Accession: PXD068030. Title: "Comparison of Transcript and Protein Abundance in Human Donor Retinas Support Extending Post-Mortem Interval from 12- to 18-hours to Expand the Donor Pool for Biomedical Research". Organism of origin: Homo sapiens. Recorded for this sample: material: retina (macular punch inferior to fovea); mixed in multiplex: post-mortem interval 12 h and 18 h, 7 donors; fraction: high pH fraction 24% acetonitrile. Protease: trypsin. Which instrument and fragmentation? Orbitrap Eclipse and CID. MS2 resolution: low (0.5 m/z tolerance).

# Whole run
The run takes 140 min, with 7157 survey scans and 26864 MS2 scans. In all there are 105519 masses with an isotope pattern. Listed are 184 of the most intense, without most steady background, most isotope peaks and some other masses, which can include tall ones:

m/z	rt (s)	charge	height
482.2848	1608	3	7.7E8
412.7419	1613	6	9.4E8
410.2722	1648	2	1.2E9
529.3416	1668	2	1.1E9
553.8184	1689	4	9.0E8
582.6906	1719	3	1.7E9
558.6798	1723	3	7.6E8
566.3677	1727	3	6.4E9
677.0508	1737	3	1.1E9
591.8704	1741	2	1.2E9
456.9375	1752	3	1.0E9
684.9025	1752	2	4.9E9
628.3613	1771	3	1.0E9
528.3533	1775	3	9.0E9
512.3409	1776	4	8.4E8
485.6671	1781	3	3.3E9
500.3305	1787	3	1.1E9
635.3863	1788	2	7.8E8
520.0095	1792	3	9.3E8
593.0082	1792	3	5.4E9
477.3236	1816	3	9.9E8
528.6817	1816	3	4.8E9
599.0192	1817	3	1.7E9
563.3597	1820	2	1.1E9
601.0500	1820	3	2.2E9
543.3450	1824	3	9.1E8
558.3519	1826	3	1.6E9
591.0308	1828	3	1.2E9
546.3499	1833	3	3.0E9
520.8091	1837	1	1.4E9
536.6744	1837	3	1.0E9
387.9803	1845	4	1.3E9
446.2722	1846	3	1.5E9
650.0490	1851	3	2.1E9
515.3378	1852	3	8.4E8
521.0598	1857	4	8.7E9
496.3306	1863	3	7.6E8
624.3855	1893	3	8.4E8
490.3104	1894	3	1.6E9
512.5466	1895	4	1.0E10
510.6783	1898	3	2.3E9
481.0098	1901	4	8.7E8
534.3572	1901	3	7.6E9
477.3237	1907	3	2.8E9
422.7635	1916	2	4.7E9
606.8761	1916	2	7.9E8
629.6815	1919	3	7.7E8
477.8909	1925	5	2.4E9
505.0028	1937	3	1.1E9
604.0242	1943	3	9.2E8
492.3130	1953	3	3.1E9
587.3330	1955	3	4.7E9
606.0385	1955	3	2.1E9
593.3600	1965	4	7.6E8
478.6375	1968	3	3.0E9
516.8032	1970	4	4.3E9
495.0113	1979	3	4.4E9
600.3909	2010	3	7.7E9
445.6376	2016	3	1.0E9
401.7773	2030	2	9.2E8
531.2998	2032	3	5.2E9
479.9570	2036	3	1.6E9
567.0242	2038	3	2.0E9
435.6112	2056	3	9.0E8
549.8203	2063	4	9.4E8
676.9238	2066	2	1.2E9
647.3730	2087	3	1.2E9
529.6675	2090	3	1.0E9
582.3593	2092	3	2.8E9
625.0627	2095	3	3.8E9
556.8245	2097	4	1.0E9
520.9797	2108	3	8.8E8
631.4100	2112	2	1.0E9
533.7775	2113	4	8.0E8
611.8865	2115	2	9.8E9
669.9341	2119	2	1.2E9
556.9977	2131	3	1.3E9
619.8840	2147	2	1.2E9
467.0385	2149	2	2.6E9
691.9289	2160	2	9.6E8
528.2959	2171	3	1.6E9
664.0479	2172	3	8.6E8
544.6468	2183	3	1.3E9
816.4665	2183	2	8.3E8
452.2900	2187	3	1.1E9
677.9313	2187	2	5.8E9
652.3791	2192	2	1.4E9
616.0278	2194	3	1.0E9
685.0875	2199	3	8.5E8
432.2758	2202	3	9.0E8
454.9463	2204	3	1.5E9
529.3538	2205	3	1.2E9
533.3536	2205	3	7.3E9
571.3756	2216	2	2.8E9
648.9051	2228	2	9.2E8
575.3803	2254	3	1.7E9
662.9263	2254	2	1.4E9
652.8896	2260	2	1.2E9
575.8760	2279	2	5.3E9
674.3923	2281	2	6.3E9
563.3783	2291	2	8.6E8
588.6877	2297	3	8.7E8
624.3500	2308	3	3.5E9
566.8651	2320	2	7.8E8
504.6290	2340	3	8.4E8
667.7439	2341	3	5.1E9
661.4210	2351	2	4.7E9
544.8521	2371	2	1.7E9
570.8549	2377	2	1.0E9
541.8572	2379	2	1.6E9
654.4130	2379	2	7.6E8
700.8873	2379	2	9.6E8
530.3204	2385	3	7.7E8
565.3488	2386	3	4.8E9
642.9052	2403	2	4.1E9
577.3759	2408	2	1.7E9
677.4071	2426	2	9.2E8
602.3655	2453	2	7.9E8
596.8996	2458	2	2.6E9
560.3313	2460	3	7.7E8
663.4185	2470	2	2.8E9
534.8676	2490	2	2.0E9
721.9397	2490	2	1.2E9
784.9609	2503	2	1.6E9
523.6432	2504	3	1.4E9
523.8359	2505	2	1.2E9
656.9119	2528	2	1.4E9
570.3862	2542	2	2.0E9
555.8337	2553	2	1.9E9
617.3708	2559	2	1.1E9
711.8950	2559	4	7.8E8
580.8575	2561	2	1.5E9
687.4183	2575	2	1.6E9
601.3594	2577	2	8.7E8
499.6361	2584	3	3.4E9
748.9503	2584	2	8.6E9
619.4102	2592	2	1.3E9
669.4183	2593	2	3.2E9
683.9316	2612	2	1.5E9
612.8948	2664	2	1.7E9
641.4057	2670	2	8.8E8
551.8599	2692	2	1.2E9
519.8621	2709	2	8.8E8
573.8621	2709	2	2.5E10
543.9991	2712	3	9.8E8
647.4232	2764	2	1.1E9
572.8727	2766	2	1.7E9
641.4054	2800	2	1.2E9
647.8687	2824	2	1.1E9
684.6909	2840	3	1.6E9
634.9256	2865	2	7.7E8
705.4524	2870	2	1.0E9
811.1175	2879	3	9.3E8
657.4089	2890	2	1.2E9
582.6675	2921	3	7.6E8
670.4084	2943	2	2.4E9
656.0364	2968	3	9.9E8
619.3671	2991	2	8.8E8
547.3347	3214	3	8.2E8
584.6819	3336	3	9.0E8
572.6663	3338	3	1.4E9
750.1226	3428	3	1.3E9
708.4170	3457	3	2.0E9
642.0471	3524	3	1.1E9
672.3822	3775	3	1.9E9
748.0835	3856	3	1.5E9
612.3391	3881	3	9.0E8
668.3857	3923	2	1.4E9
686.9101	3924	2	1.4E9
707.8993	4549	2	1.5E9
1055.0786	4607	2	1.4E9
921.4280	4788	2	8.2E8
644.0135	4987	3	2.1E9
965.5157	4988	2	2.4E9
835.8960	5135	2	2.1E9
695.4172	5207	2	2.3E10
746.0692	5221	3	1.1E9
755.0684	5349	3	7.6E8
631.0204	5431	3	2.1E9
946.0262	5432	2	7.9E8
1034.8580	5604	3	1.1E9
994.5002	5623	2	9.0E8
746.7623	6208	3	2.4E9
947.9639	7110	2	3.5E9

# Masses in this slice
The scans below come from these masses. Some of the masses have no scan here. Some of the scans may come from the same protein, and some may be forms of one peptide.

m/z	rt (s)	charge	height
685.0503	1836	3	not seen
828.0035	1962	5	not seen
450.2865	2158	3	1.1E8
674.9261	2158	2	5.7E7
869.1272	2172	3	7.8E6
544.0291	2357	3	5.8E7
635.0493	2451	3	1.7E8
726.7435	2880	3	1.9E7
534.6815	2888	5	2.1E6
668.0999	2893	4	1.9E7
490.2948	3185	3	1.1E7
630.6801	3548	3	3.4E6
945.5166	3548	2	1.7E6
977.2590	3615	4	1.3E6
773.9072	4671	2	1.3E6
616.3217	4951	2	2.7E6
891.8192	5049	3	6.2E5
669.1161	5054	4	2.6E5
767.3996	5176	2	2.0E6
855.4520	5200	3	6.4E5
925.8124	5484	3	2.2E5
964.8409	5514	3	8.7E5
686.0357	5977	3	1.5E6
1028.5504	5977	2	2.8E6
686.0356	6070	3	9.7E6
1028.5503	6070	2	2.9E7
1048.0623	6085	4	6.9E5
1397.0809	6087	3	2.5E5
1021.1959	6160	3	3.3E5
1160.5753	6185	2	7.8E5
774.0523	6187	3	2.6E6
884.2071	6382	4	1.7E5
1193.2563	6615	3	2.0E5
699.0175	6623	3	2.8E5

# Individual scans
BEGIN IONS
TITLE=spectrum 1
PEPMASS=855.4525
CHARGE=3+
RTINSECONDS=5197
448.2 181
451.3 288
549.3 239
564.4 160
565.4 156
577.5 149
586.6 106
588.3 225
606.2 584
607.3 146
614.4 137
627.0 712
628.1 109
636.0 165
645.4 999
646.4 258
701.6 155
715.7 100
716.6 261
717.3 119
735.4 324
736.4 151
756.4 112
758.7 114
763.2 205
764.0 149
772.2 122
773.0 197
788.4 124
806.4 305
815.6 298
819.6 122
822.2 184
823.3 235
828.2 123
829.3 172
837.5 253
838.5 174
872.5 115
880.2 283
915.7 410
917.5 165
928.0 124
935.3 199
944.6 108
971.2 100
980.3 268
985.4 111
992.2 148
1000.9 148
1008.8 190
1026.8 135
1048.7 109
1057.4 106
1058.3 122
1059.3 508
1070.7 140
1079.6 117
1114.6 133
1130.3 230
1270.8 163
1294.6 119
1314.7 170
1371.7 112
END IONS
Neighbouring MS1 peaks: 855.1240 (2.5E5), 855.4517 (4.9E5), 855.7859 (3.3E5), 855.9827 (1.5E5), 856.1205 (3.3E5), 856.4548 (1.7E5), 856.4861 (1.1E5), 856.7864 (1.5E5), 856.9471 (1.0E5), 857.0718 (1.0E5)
Interpreted peaks:
- y3 +C(+57.02)LR, 448.2
- y4 +T, 549.3
- y5 +G, 606.2
- y6 +E, 735.4
- y7 +A, 806.4
- y8 +E, 935.3
- y11 +MDL, 1294.6
- b3 +(+304.21)-QLV, 645.4
- b8, 1070.7
- b10 +TV, 1270.8
- b10(2+), 636.0
- b11(2+) +M, 701.6
- b13(2+) +DL, 815.6
- b14(2+) +E, 880.2
- b15(2+) +A, 915.7
- b16(2+) +E, 980.3
- b17(2+) +G, 1008.8
- b18(2+) +T, 1059.3
- y5-H2O, 588.3
- y7-H2O, 788.4
- b10-H2O(2+), 627.0
- b16-H2O(2+), 971.2
- b19-H2O(2+), 1130.3
- y5 isotope, 607.3
- b3 isotope, 646.4
- y6 isotope, 736.4
Candidate sequences:
1. (+304.21)-QLVPASGLTVMDLEAEGTC(+57.02)LR 99%
From: Pyridoxal-dependent decarboxylase domain-containing protein 1 (PDXDC1, Q6P996) (or a close relative)

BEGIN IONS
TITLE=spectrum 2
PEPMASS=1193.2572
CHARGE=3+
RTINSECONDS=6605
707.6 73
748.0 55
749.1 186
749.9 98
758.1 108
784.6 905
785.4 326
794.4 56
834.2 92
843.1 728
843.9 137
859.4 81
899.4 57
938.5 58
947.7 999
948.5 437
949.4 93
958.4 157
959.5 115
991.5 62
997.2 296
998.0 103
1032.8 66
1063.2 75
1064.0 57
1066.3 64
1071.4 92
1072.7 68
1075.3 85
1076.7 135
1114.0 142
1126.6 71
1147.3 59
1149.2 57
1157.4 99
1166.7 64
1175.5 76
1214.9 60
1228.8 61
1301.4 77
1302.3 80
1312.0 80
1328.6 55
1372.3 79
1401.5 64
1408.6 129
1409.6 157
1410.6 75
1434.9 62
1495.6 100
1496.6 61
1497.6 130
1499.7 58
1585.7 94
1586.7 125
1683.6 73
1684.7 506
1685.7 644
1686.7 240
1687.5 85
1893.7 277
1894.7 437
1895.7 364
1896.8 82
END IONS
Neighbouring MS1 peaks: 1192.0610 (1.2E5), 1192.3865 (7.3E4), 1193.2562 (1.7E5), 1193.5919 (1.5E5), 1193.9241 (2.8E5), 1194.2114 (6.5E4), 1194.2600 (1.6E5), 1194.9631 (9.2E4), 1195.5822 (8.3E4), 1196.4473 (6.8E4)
Interpreted peaks:
- y11, 1408.6
- y12 +S, 1495.6
- y14 +ST, 1683.6
- y16 +PI, 1893.7
- y17(2+) +V, 997.2
- b4, 859.4
- b5 +V, 958.4
- b6 +I, 1071.4
- b11, 1585.7
- b12 +V, 1684.7
- b15(2+) +PIS, 991.5
- b10-NH3, 1497.6
- b17-H2O(2+), 1076.7
- a7, 1157.4
- y16(2+) or b14(2+), 947.7
- b5 isotope, 959.5
- b12 isotope, 1685.7
Candidate sequences:
1. (+304.21)-EFDYVINDLTAVPISTSPEEDSTWEFLR 99%
From: Spermine synthase (SMS, P52788)

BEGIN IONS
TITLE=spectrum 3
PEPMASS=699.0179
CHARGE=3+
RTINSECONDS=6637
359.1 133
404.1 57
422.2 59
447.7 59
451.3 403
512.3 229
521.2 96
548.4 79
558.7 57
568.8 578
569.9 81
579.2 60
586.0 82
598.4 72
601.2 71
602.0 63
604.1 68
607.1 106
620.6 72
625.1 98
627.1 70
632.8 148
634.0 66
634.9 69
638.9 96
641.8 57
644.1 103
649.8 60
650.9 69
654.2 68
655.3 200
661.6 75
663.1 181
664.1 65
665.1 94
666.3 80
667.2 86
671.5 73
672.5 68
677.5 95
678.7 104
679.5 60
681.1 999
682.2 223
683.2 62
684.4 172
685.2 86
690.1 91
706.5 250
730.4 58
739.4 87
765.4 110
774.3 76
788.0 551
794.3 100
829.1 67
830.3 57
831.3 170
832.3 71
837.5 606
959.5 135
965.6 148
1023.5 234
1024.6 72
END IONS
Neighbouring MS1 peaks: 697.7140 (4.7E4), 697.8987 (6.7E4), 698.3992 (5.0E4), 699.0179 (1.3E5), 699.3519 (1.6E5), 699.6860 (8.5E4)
Interpreted peaks:
- y3 +QQF, 422.2
- y4 +V, 521.2
- y5 +Y, 684.4
- y6 +F, 831.3
- y7 +Q, 959.5
- b4, 765.4
- b6 +EE, 1023.5
- b7(2+) +I, 568.8
- b8(2+) +Q, 632.8
- b9(2+) +F, 706.5
- b10(2+) +Y, 788.0
- b11(2+) +V, 837.5
- b13(2+) +QQ, 965.6
- y3-H2O, 404.1
- y6 isotope, 832.3
- b6 isotope, 1024.6
Candidate sequences:
1. (+304.21)-MVTEEEIQFYVQQF 90%
From: Bifunctional epoxide hydrolase 2 (EPHX2, P34913)

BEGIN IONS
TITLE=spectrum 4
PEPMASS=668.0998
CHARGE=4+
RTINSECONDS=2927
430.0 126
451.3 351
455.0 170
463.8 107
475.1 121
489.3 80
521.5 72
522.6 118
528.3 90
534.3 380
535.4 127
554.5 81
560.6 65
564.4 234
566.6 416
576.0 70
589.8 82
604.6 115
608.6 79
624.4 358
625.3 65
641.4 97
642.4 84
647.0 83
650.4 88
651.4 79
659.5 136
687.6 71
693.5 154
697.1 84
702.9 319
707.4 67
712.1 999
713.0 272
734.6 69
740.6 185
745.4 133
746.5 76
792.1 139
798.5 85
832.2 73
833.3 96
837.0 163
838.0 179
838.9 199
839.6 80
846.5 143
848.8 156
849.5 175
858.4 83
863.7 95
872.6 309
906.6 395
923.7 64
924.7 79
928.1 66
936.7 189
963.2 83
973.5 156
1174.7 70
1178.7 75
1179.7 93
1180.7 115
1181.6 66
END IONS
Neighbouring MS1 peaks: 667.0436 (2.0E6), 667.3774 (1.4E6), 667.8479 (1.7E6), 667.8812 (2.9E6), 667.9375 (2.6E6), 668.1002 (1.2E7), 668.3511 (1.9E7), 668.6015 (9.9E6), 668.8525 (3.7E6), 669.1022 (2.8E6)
Interpreted peaks:
- y1 +K(+304.21), 451.3
- y2 +L, 564.4
- y4 +PH, 798.5
- y5(2+) +Q, 463.8
- y6(2+) +D, 521.5
- y7 +H, 1178.7
- y7(2+), 589.8
- y9(2+) +PF, 712.1
- y10(2+) +C(+57.02), 792.1
- y11(2+) +N, 848.8
- y11(3+), 566.6
- y12(2+) +D, 906.6
- y13(2+) +L, 963.2
- b2 +(+304.21)-TQ, 534.3
- b4 +PN, 745.4
- b5 +L, 858.4
- b6 +D, 973.5
- b8(2+) +NC(+57.02), 624.4
- b12(2+), 872.6
- b13(2+) +Q, 936.7
- b15(3+) or y9-H2O(2+), 702.9
- b2 isotope, 535.4
Candidate sequences:
1. (+304.21)-TQPNLDNC(+57.02)PFHDQPHLK(+304.21) 99%
From: Cystatin-C (CST3, P01034)

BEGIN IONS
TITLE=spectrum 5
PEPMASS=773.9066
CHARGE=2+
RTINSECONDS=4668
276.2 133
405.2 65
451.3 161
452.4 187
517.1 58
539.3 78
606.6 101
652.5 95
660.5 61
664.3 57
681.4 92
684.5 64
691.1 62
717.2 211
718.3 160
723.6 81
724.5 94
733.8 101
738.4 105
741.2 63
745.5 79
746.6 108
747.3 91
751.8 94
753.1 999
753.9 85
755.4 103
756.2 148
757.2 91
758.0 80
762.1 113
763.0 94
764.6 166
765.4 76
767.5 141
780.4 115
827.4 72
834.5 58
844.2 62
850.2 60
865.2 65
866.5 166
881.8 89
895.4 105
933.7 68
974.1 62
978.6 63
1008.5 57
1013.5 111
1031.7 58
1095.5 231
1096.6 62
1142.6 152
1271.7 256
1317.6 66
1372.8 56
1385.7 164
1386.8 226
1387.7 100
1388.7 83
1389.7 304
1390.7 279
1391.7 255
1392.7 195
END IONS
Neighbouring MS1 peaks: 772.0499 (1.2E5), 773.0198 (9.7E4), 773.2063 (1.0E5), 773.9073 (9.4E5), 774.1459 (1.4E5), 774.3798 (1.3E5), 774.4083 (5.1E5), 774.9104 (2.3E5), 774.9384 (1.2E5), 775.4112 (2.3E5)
Interpreted peaks:
- y2 +TR, 276.2
- y3 +E, 405.2
- y5 +FE, 681.4
- y6 +V, 780.4
- y7 +D, 895.4
- y8 +I, 1008.5
- y9 +S, 1095.5
- b1 +(+304.21)-F, 452.4
- b2 +S, 539.3
- b3 +I, 652.5
- b4 +D, 767.5
- b5 +V, 866.5
- b6 +F, 1013.5
- b7 +E, 1142.6
- b8 +E, 1271.7
- b9 +T, 1372.8
- y5-NH3, 664.3
- y9 isotope, 1096.6
Candidate sequences:
1. (+304.21)-FSIDVFEETR 99%
From: Homogentisate 1,2-dioxygenase (HGD, Q93099)

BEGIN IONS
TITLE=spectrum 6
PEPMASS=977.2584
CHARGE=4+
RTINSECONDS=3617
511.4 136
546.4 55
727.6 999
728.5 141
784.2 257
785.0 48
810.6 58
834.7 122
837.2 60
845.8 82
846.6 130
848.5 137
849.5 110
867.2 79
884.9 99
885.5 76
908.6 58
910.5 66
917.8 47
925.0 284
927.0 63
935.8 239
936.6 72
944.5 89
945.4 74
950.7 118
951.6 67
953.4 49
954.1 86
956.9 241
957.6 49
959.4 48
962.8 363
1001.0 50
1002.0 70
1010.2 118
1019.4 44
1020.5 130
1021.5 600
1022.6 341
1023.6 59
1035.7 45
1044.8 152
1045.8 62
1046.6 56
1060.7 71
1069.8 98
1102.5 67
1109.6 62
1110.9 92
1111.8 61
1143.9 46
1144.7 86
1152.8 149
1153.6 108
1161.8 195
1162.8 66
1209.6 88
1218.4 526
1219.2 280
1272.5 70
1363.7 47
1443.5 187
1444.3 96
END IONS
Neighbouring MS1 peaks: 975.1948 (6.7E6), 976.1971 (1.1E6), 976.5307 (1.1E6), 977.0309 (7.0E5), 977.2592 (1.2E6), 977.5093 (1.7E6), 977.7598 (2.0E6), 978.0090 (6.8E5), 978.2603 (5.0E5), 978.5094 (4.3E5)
Interpreted peaks:
- y6, 1021.5
- y6(2+), 511.4
- y7(2+) +K(+304.21), 727.6
- y8(2+) +I, 784.2
- y9(2+) +T, 834.7
- y11(2+) +TT, 935.8
- y13(2+) +SM, 1044.8
- y17(2+), 1272.5
- y19(3+) +TQ, 925.0
- y22(3+) +NN(+0.98)G, 1020.5
- b5, 848.5
- b6 +N, 962.8
- b10, 1363.7
- b13(2+) +QQA, 845.8
- b15(2+) +QS, 953.4
- b17(2+) +MT, 1069.8
- b21(2+), 1443.5
- b16-H2O(2+), 1010.2
- b19-H2O(2+), 1161.8
- b20-H2O(2+), 1218.4
- b6-H2O or b15-H2O(2+), 944.5
- y6 isotope, 1022.6
Candidate sequences:
1. (+304.21)-NTNTINN(+0.98)GTQQQAQSMTTTIK(+304.21)PGDDWK(+304.21) 70%
2. (+304.21)-NTNTIN(+0.98)NGTQQQAQSMTTTIK(+304.21)PGDDWK(+304.21) 5%
3. (+304.21)-N(+0.98)TNTINNGTQQQAQSMTTTIK(+304.21)PGDDWK(+304.21) 5%
From: Probable ATP-dependent RNA helicase DDX6 (DDX6, P26196), if the peptide is right

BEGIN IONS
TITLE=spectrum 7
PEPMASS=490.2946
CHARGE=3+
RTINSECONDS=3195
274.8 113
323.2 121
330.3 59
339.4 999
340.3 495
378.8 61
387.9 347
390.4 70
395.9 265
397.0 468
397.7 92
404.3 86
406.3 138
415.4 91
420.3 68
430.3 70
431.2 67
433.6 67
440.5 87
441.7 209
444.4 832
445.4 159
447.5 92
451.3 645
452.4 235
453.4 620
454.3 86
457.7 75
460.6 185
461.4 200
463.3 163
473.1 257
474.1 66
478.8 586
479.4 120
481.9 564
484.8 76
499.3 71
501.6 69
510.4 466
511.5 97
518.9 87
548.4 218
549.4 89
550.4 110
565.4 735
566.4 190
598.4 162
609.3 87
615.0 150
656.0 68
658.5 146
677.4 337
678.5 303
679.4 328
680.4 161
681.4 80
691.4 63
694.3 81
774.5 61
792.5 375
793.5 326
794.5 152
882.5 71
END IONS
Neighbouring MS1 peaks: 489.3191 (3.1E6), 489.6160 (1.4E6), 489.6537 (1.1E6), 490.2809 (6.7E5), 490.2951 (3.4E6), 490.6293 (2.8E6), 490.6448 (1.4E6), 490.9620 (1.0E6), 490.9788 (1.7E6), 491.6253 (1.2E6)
Interpreted peaks:
- y1 +K(+304.21), 451.3
- b5(2+), 453.4
- b5-H2O(2+), 444.4
Candidate sequences:
1. (+304.21)-M(+15.99)PEINIK(+304.21) 75%
2. (+304.21)-QIIDQDK(+304.21) at M+1 10%
From: Neuroblast differentiation-associated protein AHNAK (AHNAK, Q09666), if the peptide is right

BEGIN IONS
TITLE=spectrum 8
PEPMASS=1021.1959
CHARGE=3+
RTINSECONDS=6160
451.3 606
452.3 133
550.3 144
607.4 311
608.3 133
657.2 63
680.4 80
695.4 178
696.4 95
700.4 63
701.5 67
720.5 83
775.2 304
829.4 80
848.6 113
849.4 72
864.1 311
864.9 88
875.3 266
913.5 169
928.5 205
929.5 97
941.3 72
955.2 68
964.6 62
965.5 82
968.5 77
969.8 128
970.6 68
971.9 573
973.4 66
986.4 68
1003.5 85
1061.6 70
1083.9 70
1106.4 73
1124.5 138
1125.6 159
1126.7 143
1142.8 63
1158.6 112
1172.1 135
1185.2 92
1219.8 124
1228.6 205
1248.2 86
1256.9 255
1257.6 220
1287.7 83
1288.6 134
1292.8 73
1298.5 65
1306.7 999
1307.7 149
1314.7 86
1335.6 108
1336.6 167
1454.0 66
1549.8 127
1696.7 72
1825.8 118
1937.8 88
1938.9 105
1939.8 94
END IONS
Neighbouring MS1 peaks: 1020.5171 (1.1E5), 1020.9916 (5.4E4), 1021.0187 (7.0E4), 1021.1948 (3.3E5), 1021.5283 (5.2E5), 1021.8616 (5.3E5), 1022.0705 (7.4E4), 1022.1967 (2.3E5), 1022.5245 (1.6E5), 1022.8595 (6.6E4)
Interpreted peaks:
- y1 +K(+304.21), 451.3
- y2 +V, 550.3
- y3 +G, 607.4
- y4 +L, 720.5
- y6 +DE, 964.6
- y7 +C(+57.02), 1124.5
- b4, 700.4
- b5 +E, 829.4
- b6 +V, 928.5
- b8 +TE, 1158.6
- b9 +E, 1287.7
- b10(2+) +N, 701.5
- b11(2+) +F, 775.2
- b12(2+) +F, 848.6
- b14(2+) +EI, 969.8
- b19(2+), 1256.9
- y1 isotope, 452.3
- y3 isotope, 608.3
- b6 isotope, 929.5
Candidate sequences:
1. (+304.21)-NAPLEVTEENFFEIC(+57.02)DELGVK(+304.21) 99%
From: Heterogeneous nuclear ribonucleoprotein L (HNRNPL, P14866)

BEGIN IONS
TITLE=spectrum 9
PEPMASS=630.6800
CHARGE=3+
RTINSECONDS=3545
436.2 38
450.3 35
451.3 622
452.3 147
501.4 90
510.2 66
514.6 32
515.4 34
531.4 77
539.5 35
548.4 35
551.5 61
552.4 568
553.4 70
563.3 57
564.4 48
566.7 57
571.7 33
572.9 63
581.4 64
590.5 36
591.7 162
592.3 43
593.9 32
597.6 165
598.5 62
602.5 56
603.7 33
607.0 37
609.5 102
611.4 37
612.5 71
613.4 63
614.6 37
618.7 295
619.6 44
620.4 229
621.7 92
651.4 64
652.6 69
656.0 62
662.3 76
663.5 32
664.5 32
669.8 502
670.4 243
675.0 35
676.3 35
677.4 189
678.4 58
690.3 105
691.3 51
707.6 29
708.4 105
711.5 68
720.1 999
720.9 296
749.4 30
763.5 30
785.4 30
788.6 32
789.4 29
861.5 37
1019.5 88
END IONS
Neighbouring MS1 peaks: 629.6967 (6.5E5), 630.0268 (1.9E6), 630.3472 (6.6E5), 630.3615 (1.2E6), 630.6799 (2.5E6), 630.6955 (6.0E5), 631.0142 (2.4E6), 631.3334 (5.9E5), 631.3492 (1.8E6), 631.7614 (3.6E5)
Interpreted peaks:
- y1 +K(+304.21), 451.3
- y2 +T, 552.4
- y3 +V, 651.4
- y4 +G, 708.4
- b3 +(+304.21)-EGW, 677.4
- b5 +PS, 861.5
- b7 +SA, 1019.5
- b8(2+) +Y, 591.7
- b9(2+) +G, 620.4
- b10(2+) +V, 669.8
- b7-H2O(2+), 501.4
- y11-H2O(2+) or b11(2+), 720.1
- y1 isotope, 452.3
- y2 isotope, 553.4
- b3 isotope, 678.4
Candidate sequences:
1. (+304.21)-EGWPSSAYGVTK(+304.21) 99%
From: Carbonyl reductase [NADPH] 1 (CBR1, P16152)

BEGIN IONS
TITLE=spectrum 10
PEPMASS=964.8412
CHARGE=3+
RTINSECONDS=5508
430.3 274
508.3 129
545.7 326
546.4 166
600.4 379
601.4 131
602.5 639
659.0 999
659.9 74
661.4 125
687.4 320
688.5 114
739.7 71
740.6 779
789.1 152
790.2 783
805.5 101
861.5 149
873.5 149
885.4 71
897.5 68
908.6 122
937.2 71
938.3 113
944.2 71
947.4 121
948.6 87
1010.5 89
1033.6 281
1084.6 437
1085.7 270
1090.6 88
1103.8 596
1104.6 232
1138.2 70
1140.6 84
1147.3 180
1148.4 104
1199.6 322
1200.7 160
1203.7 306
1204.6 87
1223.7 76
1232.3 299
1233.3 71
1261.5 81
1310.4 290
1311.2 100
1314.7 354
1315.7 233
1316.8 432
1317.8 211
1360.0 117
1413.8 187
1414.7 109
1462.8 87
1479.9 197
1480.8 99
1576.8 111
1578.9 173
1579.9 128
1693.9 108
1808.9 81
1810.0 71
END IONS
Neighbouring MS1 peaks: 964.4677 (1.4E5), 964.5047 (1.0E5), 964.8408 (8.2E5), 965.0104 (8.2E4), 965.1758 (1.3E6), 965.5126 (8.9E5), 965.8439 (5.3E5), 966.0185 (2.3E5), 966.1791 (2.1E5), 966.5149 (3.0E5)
Interpreted peaks:
- y4, 430.3
- y6 +GI, 600.4
- y7 +S, 687.4
- y8 +W, 873.5
- y10 +PN, 1084.6
- y11 +D, 1199.6
- y12 +D, 1314.7
- y13 +V, 1413.8
- y14 +Y, 1576.8
- y14(2+), 789.1
- b3 +(+304.21)-QEV, 661.4
- b5 +EA, 861.5
- b7 +TA, 1033.6
- b8 +G, 1090.6
- b9 +L, 1203.7
- b9(2+), 602.5
- b10 +L, 1316.8
- b10(2+), 659.0
- b11 +Y, 1479.9
- b11(2+), 740.6
- b12 +V, 1578.9
- b12(2+), 790.2
- b13 +D, 1693.9
- b14 +D, 1808.9
- b16(2+) +PN, 1010.5
- b17(2+) +W, 1103.8
- b18(2+) +S, 1147.3
- b20(2+) +GI, 1232.3
- b22(2+) +GV, 1310.4
- b23(2+) +V, 1360.0
- b11-NH3, 1462.8
- b18-H2O(2+), 1138.2
- y6 isotope, 601.4
- y7 isotope, 688.5
- y10 isotope, 1085.7
- y11 isotope, 1200.7
- b9 isotope, 1204.6
- y12 isotope, 1315.7
- b10 isotope, 1317.8
- y13 isotope, 1414.7
- b11 isotope, 1480.8
- b12 isotope, 1579.9
- b14 isotope, 1810.0
Candidate sequences:
1. (+304.21)-QEVEATAGLLYVDDPNWSGIGVVR 99%
From: Pyridoxal-dependent decarboxylase domain-containing protein 1 (PDXDC1, Q6P996)

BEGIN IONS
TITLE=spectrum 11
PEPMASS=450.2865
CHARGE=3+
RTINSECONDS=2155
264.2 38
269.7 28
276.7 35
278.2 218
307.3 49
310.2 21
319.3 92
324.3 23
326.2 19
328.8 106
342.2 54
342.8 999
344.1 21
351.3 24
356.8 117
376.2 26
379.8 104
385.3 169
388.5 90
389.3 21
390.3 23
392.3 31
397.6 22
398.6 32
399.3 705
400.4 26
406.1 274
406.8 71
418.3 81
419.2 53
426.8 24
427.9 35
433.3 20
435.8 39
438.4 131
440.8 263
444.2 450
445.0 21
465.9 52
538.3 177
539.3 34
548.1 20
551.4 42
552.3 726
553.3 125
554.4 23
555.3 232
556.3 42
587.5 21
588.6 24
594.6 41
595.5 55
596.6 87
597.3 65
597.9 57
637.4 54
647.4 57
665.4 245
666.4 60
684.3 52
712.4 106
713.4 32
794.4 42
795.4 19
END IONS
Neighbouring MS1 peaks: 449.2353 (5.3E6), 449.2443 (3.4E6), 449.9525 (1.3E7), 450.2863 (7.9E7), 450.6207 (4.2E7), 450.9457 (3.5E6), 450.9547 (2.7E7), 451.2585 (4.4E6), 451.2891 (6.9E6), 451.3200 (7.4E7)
Interpreted peaks:
- y2 +SK(+304.21), 538.3
- y3 +V, 637.4
- y3(2+), 319.3
- b4, 712.4
- b4(2+), 356.8
- b5(2+) +V, 406.1
- b6-H2O(2+), 440.8
- precursor-H2O(3+), 444.2
- y2 isotope, 539.3
- b4 isotope, 713.4
Candidate sequences:
1. (+304.21)-NPPVVSK(+304.21) 85%
From: Bifunctional epoxide hydrolase 2 (EPHX2, P34913)

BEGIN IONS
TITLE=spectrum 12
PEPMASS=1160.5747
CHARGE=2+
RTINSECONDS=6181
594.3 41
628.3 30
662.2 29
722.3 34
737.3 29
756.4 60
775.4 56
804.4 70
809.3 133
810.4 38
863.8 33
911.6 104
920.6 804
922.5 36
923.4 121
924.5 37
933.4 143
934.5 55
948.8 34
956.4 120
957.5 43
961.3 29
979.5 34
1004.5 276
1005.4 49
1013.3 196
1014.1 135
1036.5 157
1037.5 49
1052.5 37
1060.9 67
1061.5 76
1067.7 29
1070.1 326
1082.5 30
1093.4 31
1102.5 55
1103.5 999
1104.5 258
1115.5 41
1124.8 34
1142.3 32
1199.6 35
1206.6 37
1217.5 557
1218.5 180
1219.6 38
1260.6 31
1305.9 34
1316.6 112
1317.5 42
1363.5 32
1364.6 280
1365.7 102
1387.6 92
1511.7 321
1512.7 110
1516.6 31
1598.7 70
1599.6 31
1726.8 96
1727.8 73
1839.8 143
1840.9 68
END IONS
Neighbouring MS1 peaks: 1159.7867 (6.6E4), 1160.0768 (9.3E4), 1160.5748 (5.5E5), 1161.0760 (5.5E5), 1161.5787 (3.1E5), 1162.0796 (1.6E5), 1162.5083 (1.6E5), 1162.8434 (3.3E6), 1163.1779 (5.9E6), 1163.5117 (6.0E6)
Interpreted peaks:
- y5, 594.3
- y6 +Q, 722.3
- y7 +S, 809.3
- y8 +F, 956.4
- y11 +GGF, 1217.5
- y12 +V, 1316.6
- y13 +A, 1387.6
- y14 +E, 1516.6
- b4, 804.4
- b5 +E, 933.4
- b6 +A, 1004.5
- b10, 1364.6
- b11 +F, 1511.7
- b12 +S, 1598.7
- b13 +Q, 1726.8
- b14 +I, 1839.8
- y9 or b7, 1103.5
- y7 isotope, 810.4
- b5 isotope, 934.5
- y8 isotope, 957.5
- b6 isotope, 1005.4
- y11 isotope, 1218.5
- y12 isotope, 1317.5
- b10 isotope, 1365.7
- b11 isotope, 1512.7
- b12 isotope, 1599.6
- b13 isotope, 1727.8
- b14 isotope, 1840.9
Candidate sequences:
1. (+304.21)-QENQEAVGGFFSQIGELY 99%
From: Protein NipSnap homolog 1 (NIPSNAP1, Q9BPW8)

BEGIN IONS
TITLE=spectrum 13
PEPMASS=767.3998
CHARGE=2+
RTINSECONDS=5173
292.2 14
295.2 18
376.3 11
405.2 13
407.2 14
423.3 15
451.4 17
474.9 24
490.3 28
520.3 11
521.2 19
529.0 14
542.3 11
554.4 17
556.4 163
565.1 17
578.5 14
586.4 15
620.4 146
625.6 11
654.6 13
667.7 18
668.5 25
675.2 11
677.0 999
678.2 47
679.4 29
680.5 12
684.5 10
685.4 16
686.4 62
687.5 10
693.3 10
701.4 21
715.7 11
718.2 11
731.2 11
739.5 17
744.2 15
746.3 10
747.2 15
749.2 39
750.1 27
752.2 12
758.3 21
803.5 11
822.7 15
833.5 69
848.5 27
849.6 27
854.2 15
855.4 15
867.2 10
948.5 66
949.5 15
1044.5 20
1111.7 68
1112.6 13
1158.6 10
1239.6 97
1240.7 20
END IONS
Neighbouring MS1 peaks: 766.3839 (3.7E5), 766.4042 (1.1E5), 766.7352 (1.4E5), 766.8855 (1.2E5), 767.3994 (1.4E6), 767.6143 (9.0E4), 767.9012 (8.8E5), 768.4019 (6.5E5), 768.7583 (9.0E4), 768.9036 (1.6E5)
Interpreted peaks:
- y5, 701.4
- y6 +F, 848.5
- y8 +PV, 1044.5
- b2 +(+304.21)-AN, 490.3
- b4 +PV, 686.4
- b5 +F, 833.5
- b6 +D, 948.5
- b7 +Y, 1111.7
- b8 +Q, 1239.6
- b4-H2O, 668.5
- precursor-H2O(2+), 758.3
- b4 isotope, 687.5
- b6 isotope, 949.5
- b7 isotope, 1112.6
- b8 isotope, 1240.7
Candidate sequences:
1. (+304.21)-ANPVFDYQLY 99%
From: Bifunctional epoxide hydrolase 2 (EPHX2, P34913)

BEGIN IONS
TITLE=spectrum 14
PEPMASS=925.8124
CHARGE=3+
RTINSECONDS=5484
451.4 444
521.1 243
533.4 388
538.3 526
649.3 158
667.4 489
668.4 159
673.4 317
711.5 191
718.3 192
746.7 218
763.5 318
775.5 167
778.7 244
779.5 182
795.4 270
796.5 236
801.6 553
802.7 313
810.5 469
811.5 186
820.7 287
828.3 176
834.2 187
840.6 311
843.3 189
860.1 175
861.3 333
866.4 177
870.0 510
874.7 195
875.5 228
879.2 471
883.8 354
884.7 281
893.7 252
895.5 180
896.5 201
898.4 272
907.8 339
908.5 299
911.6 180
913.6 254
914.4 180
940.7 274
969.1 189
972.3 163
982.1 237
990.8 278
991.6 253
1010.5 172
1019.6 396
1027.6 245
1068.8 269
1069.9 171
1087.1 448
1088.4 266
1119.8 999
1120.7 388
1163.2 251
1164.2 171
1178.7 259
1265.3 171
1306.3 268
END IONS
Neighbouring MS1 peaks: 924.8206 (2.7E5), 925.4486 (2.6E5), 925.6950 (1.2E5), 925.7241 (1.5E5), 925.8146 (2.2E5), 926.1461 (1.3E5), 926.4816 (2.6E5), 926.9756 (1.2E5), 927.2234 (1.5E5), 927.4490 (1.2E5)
Interpreted peaks:
- y1 +K(+304.21), 451.4
- y2 +S, 538.3
- y3 +E, 667.4
- y4 +Q, 795.4
- y5 +T, 896.5
- y18(2+), 1178.7
- b2 +(+304.21)-DL, 533.4
- b5 +PPL, 840.6
- b12(2+), 810.5
- b13(2+) +F, 883.8
- b14(2+) +L, 940.7
- b17(2+) +TQE, 1119.8
- b18(2+) +S, 1163.2
- b12-H2O(2+), 801.6
- b15-H2O(2+), 982.1
- y3 isotope, 668.4
Candidate sequences:
1. (+304.21)-DLPPLSSSEMEEFLTQESK(+304.21) 90%
From: Plexin-C1 (PLXNC1, O60486)

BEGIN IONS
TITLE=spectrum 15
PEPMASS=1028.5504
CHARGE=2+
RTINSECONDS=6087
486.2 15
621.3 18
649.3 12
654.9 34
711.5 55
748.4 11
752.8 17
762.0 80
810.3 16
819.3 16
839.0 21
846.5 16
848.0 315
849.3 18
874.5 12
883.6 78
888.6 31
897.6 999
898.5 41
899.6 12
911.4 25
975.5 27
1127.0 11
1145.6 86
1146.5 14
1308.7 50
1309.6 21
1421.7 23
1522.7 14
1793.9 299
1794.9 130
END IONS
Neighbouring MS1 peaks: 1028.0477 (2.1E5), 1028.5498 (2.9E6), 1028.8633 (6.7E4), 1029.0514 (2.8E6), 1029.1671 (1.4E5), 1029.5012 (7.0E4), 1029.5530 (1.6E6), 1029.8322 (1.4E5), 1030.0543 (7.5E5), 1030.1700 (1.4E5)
Interpreted peaks:
- y7, 748.4
- y8 +Y, 911.4
- b5, 846.5
- b6 +E, 975.5
- b8 +GL, 1145.6
- b9 +Y, 1308.7
- b10 +L, 1421.7
- b14, 1793.9
- b8 isotope, 1146.5
- b14 isotope, 1794.9
Candidate sequences:
1. (+304.21)-IQSNVEGLYLTDGVPF 99%
From: Rod outer segment membrane protein 1 (ROM1, Q03395)

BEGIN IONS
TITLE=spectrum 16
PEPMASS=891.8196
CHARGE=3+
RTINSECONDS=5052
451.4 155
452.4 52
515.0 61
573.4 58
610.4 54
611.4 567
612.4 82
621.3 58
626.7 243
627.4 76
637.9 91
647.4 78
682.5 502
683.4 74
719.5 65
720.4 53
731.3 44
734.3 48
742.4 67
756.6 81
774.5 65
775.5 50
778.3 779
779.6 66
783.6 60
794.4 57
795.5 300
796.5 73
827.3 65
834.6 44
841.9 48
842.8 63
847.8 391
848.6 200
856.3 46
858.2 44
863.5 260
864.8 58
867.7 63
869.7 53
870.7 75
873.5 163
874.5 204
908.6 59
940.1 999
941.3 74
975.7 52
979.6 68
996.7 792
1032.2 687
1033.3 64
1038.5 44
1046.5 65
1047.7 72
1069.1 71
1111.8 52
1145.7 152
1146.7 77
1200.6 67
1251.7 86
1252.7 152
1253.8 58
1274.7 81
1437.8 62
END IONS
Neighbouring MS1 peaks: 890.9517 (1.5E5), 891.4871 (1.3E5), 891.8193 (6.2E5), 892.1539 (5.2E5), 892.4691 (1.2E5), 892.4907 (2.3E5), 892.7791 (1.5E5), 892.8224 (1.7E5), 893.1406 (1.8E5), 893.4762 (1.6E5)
Interpreted peaks:
- y1 +K(+304.21), 451.4
- y2 +C(+57.02), 611.4
- y3 +A, 682.5
- y4 +L, 795.5
- y5 +I, 908.6
- y6 +A, 979.6
- b5, 874.5
- b6 +T, 975.7
- b7 +A, 1046.5
- b8 +V, 1145.7
- b9 +E, 1274.7
- b9(2+), 637.9
- b10 +Y, 1437.8
- b10(2+), 719.5
- b12(2+) +QE, 847.8
- b14(2+) +AI, 940.1
- b15(2+) +L, 996.7
- b16(2+) +A, 1032.2
- b11-H2O(2+), 774.5
- y1 isotope, 452.4
- y2 isotope, 612.4
- y3 isotope, 683.4
- y4 isotope, 796.5
- b8 isotope, 1146.7
Candidate sequences:
1. (+304.21)-DQQVVTAVEYQEAILAC(+57.02)K(+304.21) 99%
From: Junctional adhesion molecule B (JAM2, P57087)

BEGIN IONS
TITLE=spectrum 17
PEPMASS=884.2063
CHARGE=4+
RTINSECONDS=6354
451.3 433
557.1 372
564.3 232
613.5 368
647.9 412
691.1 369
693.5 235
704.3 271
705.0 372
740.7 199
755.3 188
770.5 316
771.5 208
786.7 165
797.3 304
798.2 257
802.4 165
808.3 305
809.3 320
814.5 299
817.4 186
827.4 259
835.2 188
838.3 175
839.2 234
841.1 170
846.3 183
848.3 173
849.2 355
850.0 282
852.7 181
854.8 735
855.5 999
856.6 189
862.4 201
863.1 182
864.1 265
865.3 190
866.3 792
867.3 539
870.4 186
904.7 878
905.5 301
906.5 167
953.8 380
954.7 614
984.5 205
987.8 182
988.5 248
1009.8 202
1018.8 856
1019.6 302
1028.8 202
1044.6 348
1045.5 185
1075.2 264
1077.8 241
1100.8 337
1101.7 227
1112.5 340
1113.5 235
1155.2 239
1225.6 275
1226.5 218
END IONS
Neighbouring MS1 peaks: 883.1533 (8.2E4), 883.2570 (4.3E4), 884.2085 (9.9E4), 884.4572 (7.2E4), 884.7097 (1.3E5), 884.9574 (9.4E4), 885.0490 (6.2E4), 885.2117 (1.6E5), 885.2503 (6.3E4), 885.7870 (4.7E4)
Interpreted peaks:
- y1 +K(+304.21), 451.3
- y9(2+), 691.1
- y13(2+), 904.7
- y15(2+) +EV, 1018.8
- y16(2+) +I, 1075.2
- y17(2+) +C(+57.02), 1155.2
- y17(3+), 770.5
- y18(3+) +L, 808.3
- b4, 755.3
- b5 +D, 870.4
- b7 +LE, 1112.5
- b8 +L, 1225.6
- b12(2+), 864.1
- b16(2+), 1077.8
- y14(2+) or y5, 953.8
- b7 isotope, 1113.5
- b8 isotope, 1226.5
Candidate sequences:
1. (+304.21)-TEYGDLELC(+57.02)IEVVDNVQDAIDHIHK(+304.21) 99%
From: Delta-1-pyrroline-5-carboxylate synthase (ALDH18A1, P54886)

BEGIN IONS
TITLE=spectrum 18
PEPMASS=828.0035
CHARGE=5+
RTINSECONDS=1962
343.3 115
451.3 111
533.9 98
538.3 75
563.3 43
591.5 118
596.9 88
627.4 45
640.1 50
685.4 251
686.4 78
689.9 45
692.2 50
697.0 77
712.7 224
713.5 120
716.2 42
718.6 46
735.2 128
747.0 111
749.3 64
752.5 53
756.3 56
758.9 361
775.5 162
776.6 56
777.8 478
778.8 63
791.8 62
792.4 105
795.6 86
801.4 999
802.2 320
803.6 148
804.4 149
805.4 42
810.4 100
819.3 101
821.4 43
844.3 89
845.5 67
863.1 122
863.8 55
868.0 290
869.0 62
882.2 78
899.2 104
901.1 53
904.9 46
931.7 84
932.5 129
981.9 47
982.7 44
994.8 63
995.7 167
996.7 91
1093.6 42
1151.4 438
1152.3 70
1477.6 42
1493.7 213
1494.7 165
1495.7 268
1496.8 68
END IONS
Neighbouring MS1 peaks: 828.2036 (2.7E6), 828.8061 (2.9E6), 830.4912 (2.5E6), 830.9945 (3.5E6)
Interpreted peaks:
- y1 +K(+304.21), 451.3
- y3 +PH, 685.4
- y3(2+), 343.3
- y7(2+), 596.9
- y9(2+) +GE, 689.9
- y10(2+) +G, 718.6
- y11(2+) +G, 747.0
- y12(2+) +G, 775.5
- y15(2+) +AGG, 868.0
- y29(3+), 904.9
- b4(2+), 533.9
- b5(2+) +N(+0.98), 591.5
- b19(3+), 735.2
- b20(3+) +A, 758.9
- b21(3+) +G, 777.8
- b22(3+) +A, 801.4
- b24(3+) +AG, 844.3
- b25(3+) +G, 863.1
- b34(3+), 1151.4
- y3 isotope, 686.4
Candidate sequences:
1. (+304.21)-LK(+304.21)TDN(+0.98)AGDQHGGGGGGGGGAGAAGGGGGGENYDDPHK(+304.21) 85%
2. (+304.21)-LK(+304.21)TDNAGDQHGGGGGGGGGAGAAGGGGGGEN(+0.98)YDDPHK(+304.21) 5%
From: Heterogeneous nuclear ribonucleoprotein L (HNRNPL, P14866)

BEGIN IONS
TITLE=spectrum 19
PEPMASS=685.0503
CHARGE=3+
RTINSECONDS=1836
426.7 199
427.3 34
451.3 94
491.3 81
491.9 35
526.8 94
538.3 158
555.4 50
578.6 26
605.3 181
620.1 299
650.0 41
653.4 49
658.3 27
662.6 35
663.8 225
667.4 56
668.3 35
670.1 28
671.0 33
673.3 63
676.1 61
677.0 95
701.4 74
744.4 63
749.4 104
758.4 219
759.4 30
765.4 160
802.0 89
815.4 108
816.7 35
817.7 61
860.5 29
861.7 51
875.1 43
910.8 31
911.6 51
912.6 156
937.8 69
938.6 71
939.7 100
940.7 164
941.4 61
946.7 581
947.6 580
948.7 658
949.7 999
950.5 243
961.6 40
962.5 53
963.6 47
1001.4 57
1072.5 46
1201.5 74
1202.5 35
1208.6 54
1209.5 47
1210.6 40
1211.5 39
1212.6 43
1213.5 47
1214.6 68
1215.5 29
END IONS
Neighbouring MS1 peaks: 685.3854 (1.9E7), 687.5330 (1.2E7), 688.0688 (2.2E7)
Interpreted peaks:
- y1 +K(+304.21), 451.3
- y2 +S, 538.3
- y3 +Y, 701.4
- y4 +N, 815.4
- y6 +GE, 1001.4
- y7 +A, 1072.5
- b2(2+) +(+304.21)-K(+304.21)D, 426.7
- b3(2+) +E, 491.3
- b4(2+) +A, 526.8
- b5(2+) +G, 555.4
- b6(2+) +E, 620.1
- b7(2+) +N, 677.0
- b8(2+) +Y, 758.4
- b9(2+) +S, 802.0
- b8-H2O(2+), 749.4
Candidate sequences:
1. (+304.21)-K(+304.21)DEAGENYSK(+304.21) 99%
From: Spermatid perinuclear RNA-binding protein (STRBP, Q96SI9)

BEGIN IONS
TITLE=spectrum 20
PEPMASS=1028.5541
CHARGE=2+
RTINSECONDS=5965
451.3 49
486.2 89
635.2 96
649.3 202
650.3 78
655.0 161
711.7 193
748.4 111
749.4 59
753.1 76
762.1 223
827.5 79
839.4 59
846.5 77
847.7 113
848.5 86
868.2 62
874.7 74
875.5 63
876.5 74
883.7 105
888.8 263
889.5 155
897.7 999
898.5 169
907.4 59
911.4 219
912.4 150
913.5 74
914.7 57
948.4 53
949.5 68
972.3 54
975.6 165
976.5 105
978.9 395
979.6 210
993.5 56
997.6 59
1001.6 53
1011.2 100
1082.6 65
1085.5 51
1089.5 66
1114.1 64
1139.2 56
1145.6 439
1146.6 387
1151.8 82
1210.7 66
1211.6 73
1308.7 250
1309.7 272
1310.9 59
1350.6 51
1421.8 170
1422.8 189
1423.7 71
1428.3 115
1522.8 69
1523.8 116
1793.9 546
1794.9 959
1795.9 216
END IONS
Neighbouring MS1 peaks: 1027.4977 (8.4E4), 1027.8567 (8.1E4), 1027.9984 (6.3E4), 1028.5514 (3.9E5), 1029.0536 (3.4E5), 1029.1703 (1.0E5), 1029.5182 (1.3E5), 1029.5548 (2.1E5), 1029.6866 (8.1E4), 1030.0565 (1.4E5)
The same precursor as scan 15, but 2 min earlier. Shared peaks include scan 15's b5, b6, b8, b9, b10, b14, y7 and y8.
Interpreted peaks:
- y6, 635.2
- y7 +L, 748.4
- y8 +Y, 911.4
- y11 +EGL, 1210.7
- y12 +V, 1309.7
- b5, 846.5
- b6 +E, 975.6
- b8 +GL, 1145.6
- b9 +Y, 1308.7
- b10 +L, 1421.8
- b11 +T, 1522.8
- b14 +DGV, 1793.9
- y7 isotope, 749.4
- y8 isotope, 912.4
- b6 isotope, 976.5
- b8 isotope, 1146.6
- y12 isotope, 1310.9
- b10 isotope, 1422.8
Candidate sequences:
1. (+304.21)-IQSNVEGLYLTDGVPF 99%
From: Rod outer segment membrane protein 1 (ROM1, Q03395)

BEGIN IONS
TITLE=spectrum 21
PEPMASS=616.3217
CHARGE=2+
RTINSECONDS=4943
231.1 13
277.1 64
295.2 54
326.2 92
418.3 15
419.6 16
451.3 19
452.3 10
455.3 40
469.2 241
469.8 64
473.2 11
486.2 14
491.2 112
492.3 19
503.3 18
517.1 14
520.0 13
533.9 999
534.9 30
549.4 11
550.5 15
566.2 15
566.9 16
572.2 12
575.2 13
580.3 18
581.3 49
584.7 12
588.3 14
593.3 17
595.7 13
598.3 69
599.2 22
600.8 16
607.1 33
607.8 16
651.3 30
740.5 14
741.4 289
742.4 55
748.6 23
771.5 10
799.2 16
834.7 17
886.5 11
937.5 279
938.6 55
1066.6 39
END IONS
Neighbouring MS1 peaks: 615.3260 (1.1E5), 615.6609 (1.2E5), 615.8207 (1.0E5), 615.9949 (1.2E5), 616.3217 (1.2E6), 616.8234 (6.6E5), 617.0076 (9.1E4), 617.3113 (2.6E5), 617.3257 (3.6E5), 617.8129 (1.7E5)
Interpreted peaks:
- y2 +EF, 295.2
- y4 +PV, 491.2
- y5 +C(+57.02), 651.3
- b2 +(+304.21)-LY, 581.3
- b3 +C(+57.02), 741.4
- b5 +PV, 937.5
- b6 +E, 1066.6
- y2-H2O, 277.1
- y4 isotope, 492.3
- b3 isotope, 742.4
- b5 isotope, 938.6
Candidate sequences:
1. (+304.21)-LYC(+57.02)PVEF 99%
From: Spermine synthase (SMS, P52788)

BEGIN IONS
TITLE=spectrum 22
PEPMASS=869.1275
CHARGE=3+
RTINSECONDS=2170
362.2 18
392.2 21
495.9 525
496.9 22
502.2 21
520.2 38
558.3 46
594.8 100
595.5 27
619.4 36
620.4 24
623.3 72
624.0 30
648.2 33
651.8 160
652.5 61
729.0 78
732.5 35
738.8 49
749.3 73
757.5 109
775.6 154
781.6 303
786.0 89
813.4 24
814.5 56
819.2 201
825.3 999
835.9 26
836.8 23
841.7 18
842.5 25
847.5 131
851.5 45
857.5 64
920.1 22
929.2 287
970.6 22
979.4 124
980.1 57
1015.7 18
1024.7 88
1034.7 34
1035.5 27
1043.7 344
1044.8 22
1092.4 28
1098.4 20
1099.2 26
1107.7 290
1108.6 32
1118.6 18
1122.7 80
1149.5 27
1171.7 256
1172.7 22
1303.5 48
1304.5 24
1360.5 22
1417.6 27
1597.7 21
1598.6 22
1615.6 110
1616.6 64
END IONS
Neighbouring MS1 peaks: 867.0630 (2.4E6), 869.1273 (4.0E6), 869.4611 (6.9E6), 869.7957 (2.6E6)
Interpreted peaks:
- y3 +QMN, 392.2
- y4 +Q, 520.2
- y5 +Q, 648.2
- y6 +T, 749.3
- y10, 1092.4
- y11 +G, 1149.5
- y13 +PG, 1303.5
- y14 +G, 1360.5
- y15 +G, 1417.6
- y17 +PT, 1615.6
- y18(2+) +K(+304.21), 1024.7
- y20(2+) +PV, 1122.7
- b1 +(+304.21)-G, 362.2
- b3 +PV, 558.3
- b4(2+) +K(+304.21), 495.9
- b8(2+), 651.8
- b10(2+) +PG, 729.0
- b11(2+) +G, 757.5
- b12(2+) +G, 786.0
- b13(2+) +G, 814.5
- b15(2+) +TQ, 929.2
- b16(2+) +T, 979.4
- b17(2+) +Q, 1043.7
- b18(2+) +Q, 1107.7
- y4-H2O, 502.2
- y17-H2O, 1597.7
- b15-H2O(2+), 920.1
- b16-H2O(2+), 970.6
- b6(2+) or y12-H2O(2+), 594.8
- b19(2+) or b6-NH3, 1171.7
- y13 isotope, 1304.5
- y17 isotope, 1616.6
Candidate sequences:
1. (+304.21)-GPVK(+304.21)PTGGPGGGGTQTQQQMN 99%
From: Probable ATP-dependent RNA helicase DDX6 (DDX6, P26196)

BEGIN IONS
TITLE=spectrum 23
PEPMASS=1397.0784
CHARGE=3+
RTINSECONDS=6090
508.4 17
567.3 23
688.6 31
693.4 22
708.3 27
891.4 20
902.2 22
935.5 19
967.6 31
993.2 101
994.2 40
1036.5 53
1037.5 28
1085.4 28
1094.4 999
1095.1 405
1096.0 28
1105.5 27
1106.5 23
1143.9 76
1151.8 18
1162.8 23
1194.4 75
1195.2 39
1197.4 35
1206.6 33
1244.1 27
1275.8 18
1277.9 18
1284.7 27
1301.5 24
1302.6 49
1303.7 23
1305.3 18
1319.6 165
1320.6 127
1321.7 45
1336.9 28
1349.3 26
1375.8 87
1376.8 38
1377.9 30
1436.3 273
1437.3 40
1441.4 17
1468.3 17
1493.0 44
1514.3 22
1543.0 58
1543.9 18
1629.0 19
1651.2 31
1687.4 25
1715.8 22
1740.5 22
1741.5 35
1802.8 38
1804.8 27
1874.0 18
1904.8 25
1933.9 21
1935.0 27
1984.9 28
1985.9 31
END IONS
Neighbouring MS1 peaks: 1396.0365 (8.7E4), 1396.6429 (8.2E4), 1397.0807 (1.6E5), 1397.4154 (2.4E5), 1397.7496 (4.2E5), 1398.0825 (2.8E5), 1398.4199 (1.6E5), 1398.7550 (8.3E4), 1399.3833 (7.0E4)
Interpreted peaks:
- y2 +GK(+304.21), 508.4
- y8, 1036.5
- y11 +PEI, 1375.8
- y17, 1933.9
- y17(2+), 967.6
- y20(2+) +PGV, 1094.4
- y22(2+) +TV, 1194.4
- y23(2+) +V, 1244.1
- y25(2+) +GE, 1336.9
- y29(2+), 1543.0
- b6, 891.4
- b8 +DV, 1105.5
- b9 +T, 1206.6
- b10 +L, 1319.6
- b15, 1802.8
- b17-H2O, 1984.9
- b17-H2O(2+), 993.2
- y8 isotope, 1037.5
- b8 isotope, 1106.5
- b10 isotope, 1320.6
- y11 isotope, 1376.8
- y17 isotope, 1935.0
- b17-H2O isotope, 1985.9
Candidate sequences:
1. (+304.21)-GEETGIDVTLPTGEVTVPGVSGDVSLPEIATGGLEGK(+304.21) 90%
From: Neuroblast differentiation-associated protein AHNAK (AHNAK, Q09666)

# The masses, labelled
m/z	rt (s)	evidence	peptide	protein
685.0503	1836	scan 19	(+304.21)-K(+304.21)DEAGENYSK(+304.21)	STRBP
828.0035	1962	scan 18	(+304.21)-LK(+304.21)TDN(+0.98)AGDQHGGGGGGGGGAGAAGGGGGGENYDDPHK(+304.21) (site uncertain)	HNRNPL
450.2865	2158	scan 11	(+304.21)-NPPVVSK(+304.21)	EPHX2
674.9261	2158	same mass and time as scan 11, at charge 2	(+304.21)-NPPVVSK(+304.21)	EPHX2
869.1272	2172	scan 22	(+304.21)-GPVK(+304.21)PTGGPGGGGTQTQQQMN	DDX6
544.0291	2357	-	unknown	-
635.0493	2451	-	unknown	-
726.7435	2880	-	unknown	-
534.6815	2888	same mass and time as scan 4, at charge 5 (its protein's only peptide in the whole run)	(+304.21)-TQPNLDNC(+57.02)PFHDQPHLK(+304.21)	CST3 (rests on one peptide)
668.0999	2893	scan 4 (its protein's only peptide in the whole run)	(+304.21)-TQPNLDNC(+57.02)PFHDQPHLK(+304.21)	CST3 (rests on one peptide)
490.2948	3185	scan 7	(+304.21)-M(+15.99)PEINIK(+304.21) (uncertain)	AHNAK, if the peptide is right
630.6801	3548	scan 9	(+304.21)-EGWPSSAYGVTK(+304.21)	CBR1
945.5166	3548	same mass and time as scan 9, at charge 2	(+304.21)-EGWPSSAYGVTK(+304.21)	CBR1
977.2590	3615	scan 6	(+304.21)-NTNTINN(+0.98)GTQQQAQSMTTTIK(+304.21)PGDDWK(+304.21) (uncertain)	DDX6, if the peptide is right
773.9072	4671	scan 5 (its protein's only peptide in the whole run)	(+304.21)-FSIDVFEETR	HGD (rests on one peptide)
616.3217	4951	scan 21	(+304.21)-LYC(+57.02)PVEF	SMS
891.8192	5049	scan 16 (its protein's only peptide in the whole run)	(+304.21)-DQQVVTAVEYQEAILAC(+57.02)K(+304.21)	JAM2 (rests on one peptide)
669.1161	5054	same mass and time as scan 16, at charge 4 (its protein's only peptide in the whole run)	(+304.21)-DQQVVTAVEYQEAILAC(+57.02)K(+304.21)	JAM2 (rests on one peptide)
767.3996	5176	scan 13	(+304.21)-ANPVFDYQLY	EPHX2
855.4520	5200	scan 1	(+304.21)-QLVPASGLTVMDLEAEGTC(+57.02)LR	PDXDC1 (or a close relative)
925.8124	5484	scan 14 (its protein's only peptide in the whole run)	(+304.21)-DLPPLSSSEMEEFLTQESK(+304.21)	PLXNC1 (rests on one peptide)
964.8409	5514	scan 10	(+304.21)-QEVEATAGLLYVDDPNWSGIGVVR	PDXDC1
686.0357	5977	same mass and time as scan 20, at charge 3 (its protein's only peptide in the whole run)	(+304.21)-IQSNVEGLYLTDGVPF	ROM1 (rests on one peptide)
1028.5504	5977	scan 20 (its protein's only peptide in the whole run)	(+304.21)-IQSNVEGLYLTDGVPF	ROM1 (rests on one peptide)
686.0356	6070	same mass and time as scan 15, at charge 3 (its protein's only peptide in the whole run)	(+304.21)-IQSNVEGLYLTDGVPF	ROM1 (rests on one peptide)
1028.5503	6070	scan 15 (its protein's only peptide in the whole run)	(+304.21)-IQSNVEGLYLTDGVPF	ROM1 (rests on one peptide)
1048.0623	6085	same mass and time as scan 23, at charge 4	(+304.21)-GEETGIDVTLPTGEVTVPGVSGDVSLPEIATGGLEGK(+304.21)	AHNAK
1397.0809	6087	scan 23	(+304.21)-GEETGIDVTLPTGEVTVPGVSGDVSLPEIATGGLEGK(+304.21)	AHNAK
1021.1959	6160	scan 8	(+304.21)-NAPLEVTEENFFEIC(+57.02)DELGVK(+304.21)	HNRNPL
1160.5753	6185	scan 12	(+304.21)-QENQEAVGGFFSQIGELY	NIPSNAP1
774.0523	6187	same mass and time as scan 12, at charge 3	(+304.21)-QENQEAVGGFFSQIGELY	NIPSNAP1
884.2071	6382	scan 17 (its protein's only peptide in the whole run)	(+304.21)-TEYGDLELC(+57.02)IEVVDNVQDAIDHIHK(+304.21)	ALDH18A1 (rests on one peptide)
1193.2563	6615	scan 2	(+304.21)-EFDYVINDLTAVPISTSPEEDSTWEFLR	SMS
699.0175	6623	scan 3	(+304.21)-MVTEEEIQFYVQQF	EPHX2

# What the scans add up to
- Scans 1 and 10: 2 peptides of Pyridoxal-dependent decarboxylase domain-containing protein 1 (PDXDC1, Q6P996). These scans cover residues 438-458 and 501-524 of its 788 residues. 1 of the peptides could also come from a close relative.
- Scans 2 and 21: 2 peptides of Spermine synthase (SMS, P52788). These scans cover residues 269-296 and 335-341 of its 366 residues.
- Scans 3, 11 and 13: 3 peptides of Bifunctional epoxide hydrolase 2 (EPHX2, P34913). These scans cover residues 377-386, 441-454 and 548-554 of its 555 residues.
- Scans 8 and 18: 2 peptides of Heterogeneous nuclear ribonucleoprotein L (HNRNPL, P14866). These scans cover residues 61-97 and 507-527 of its 589 residues.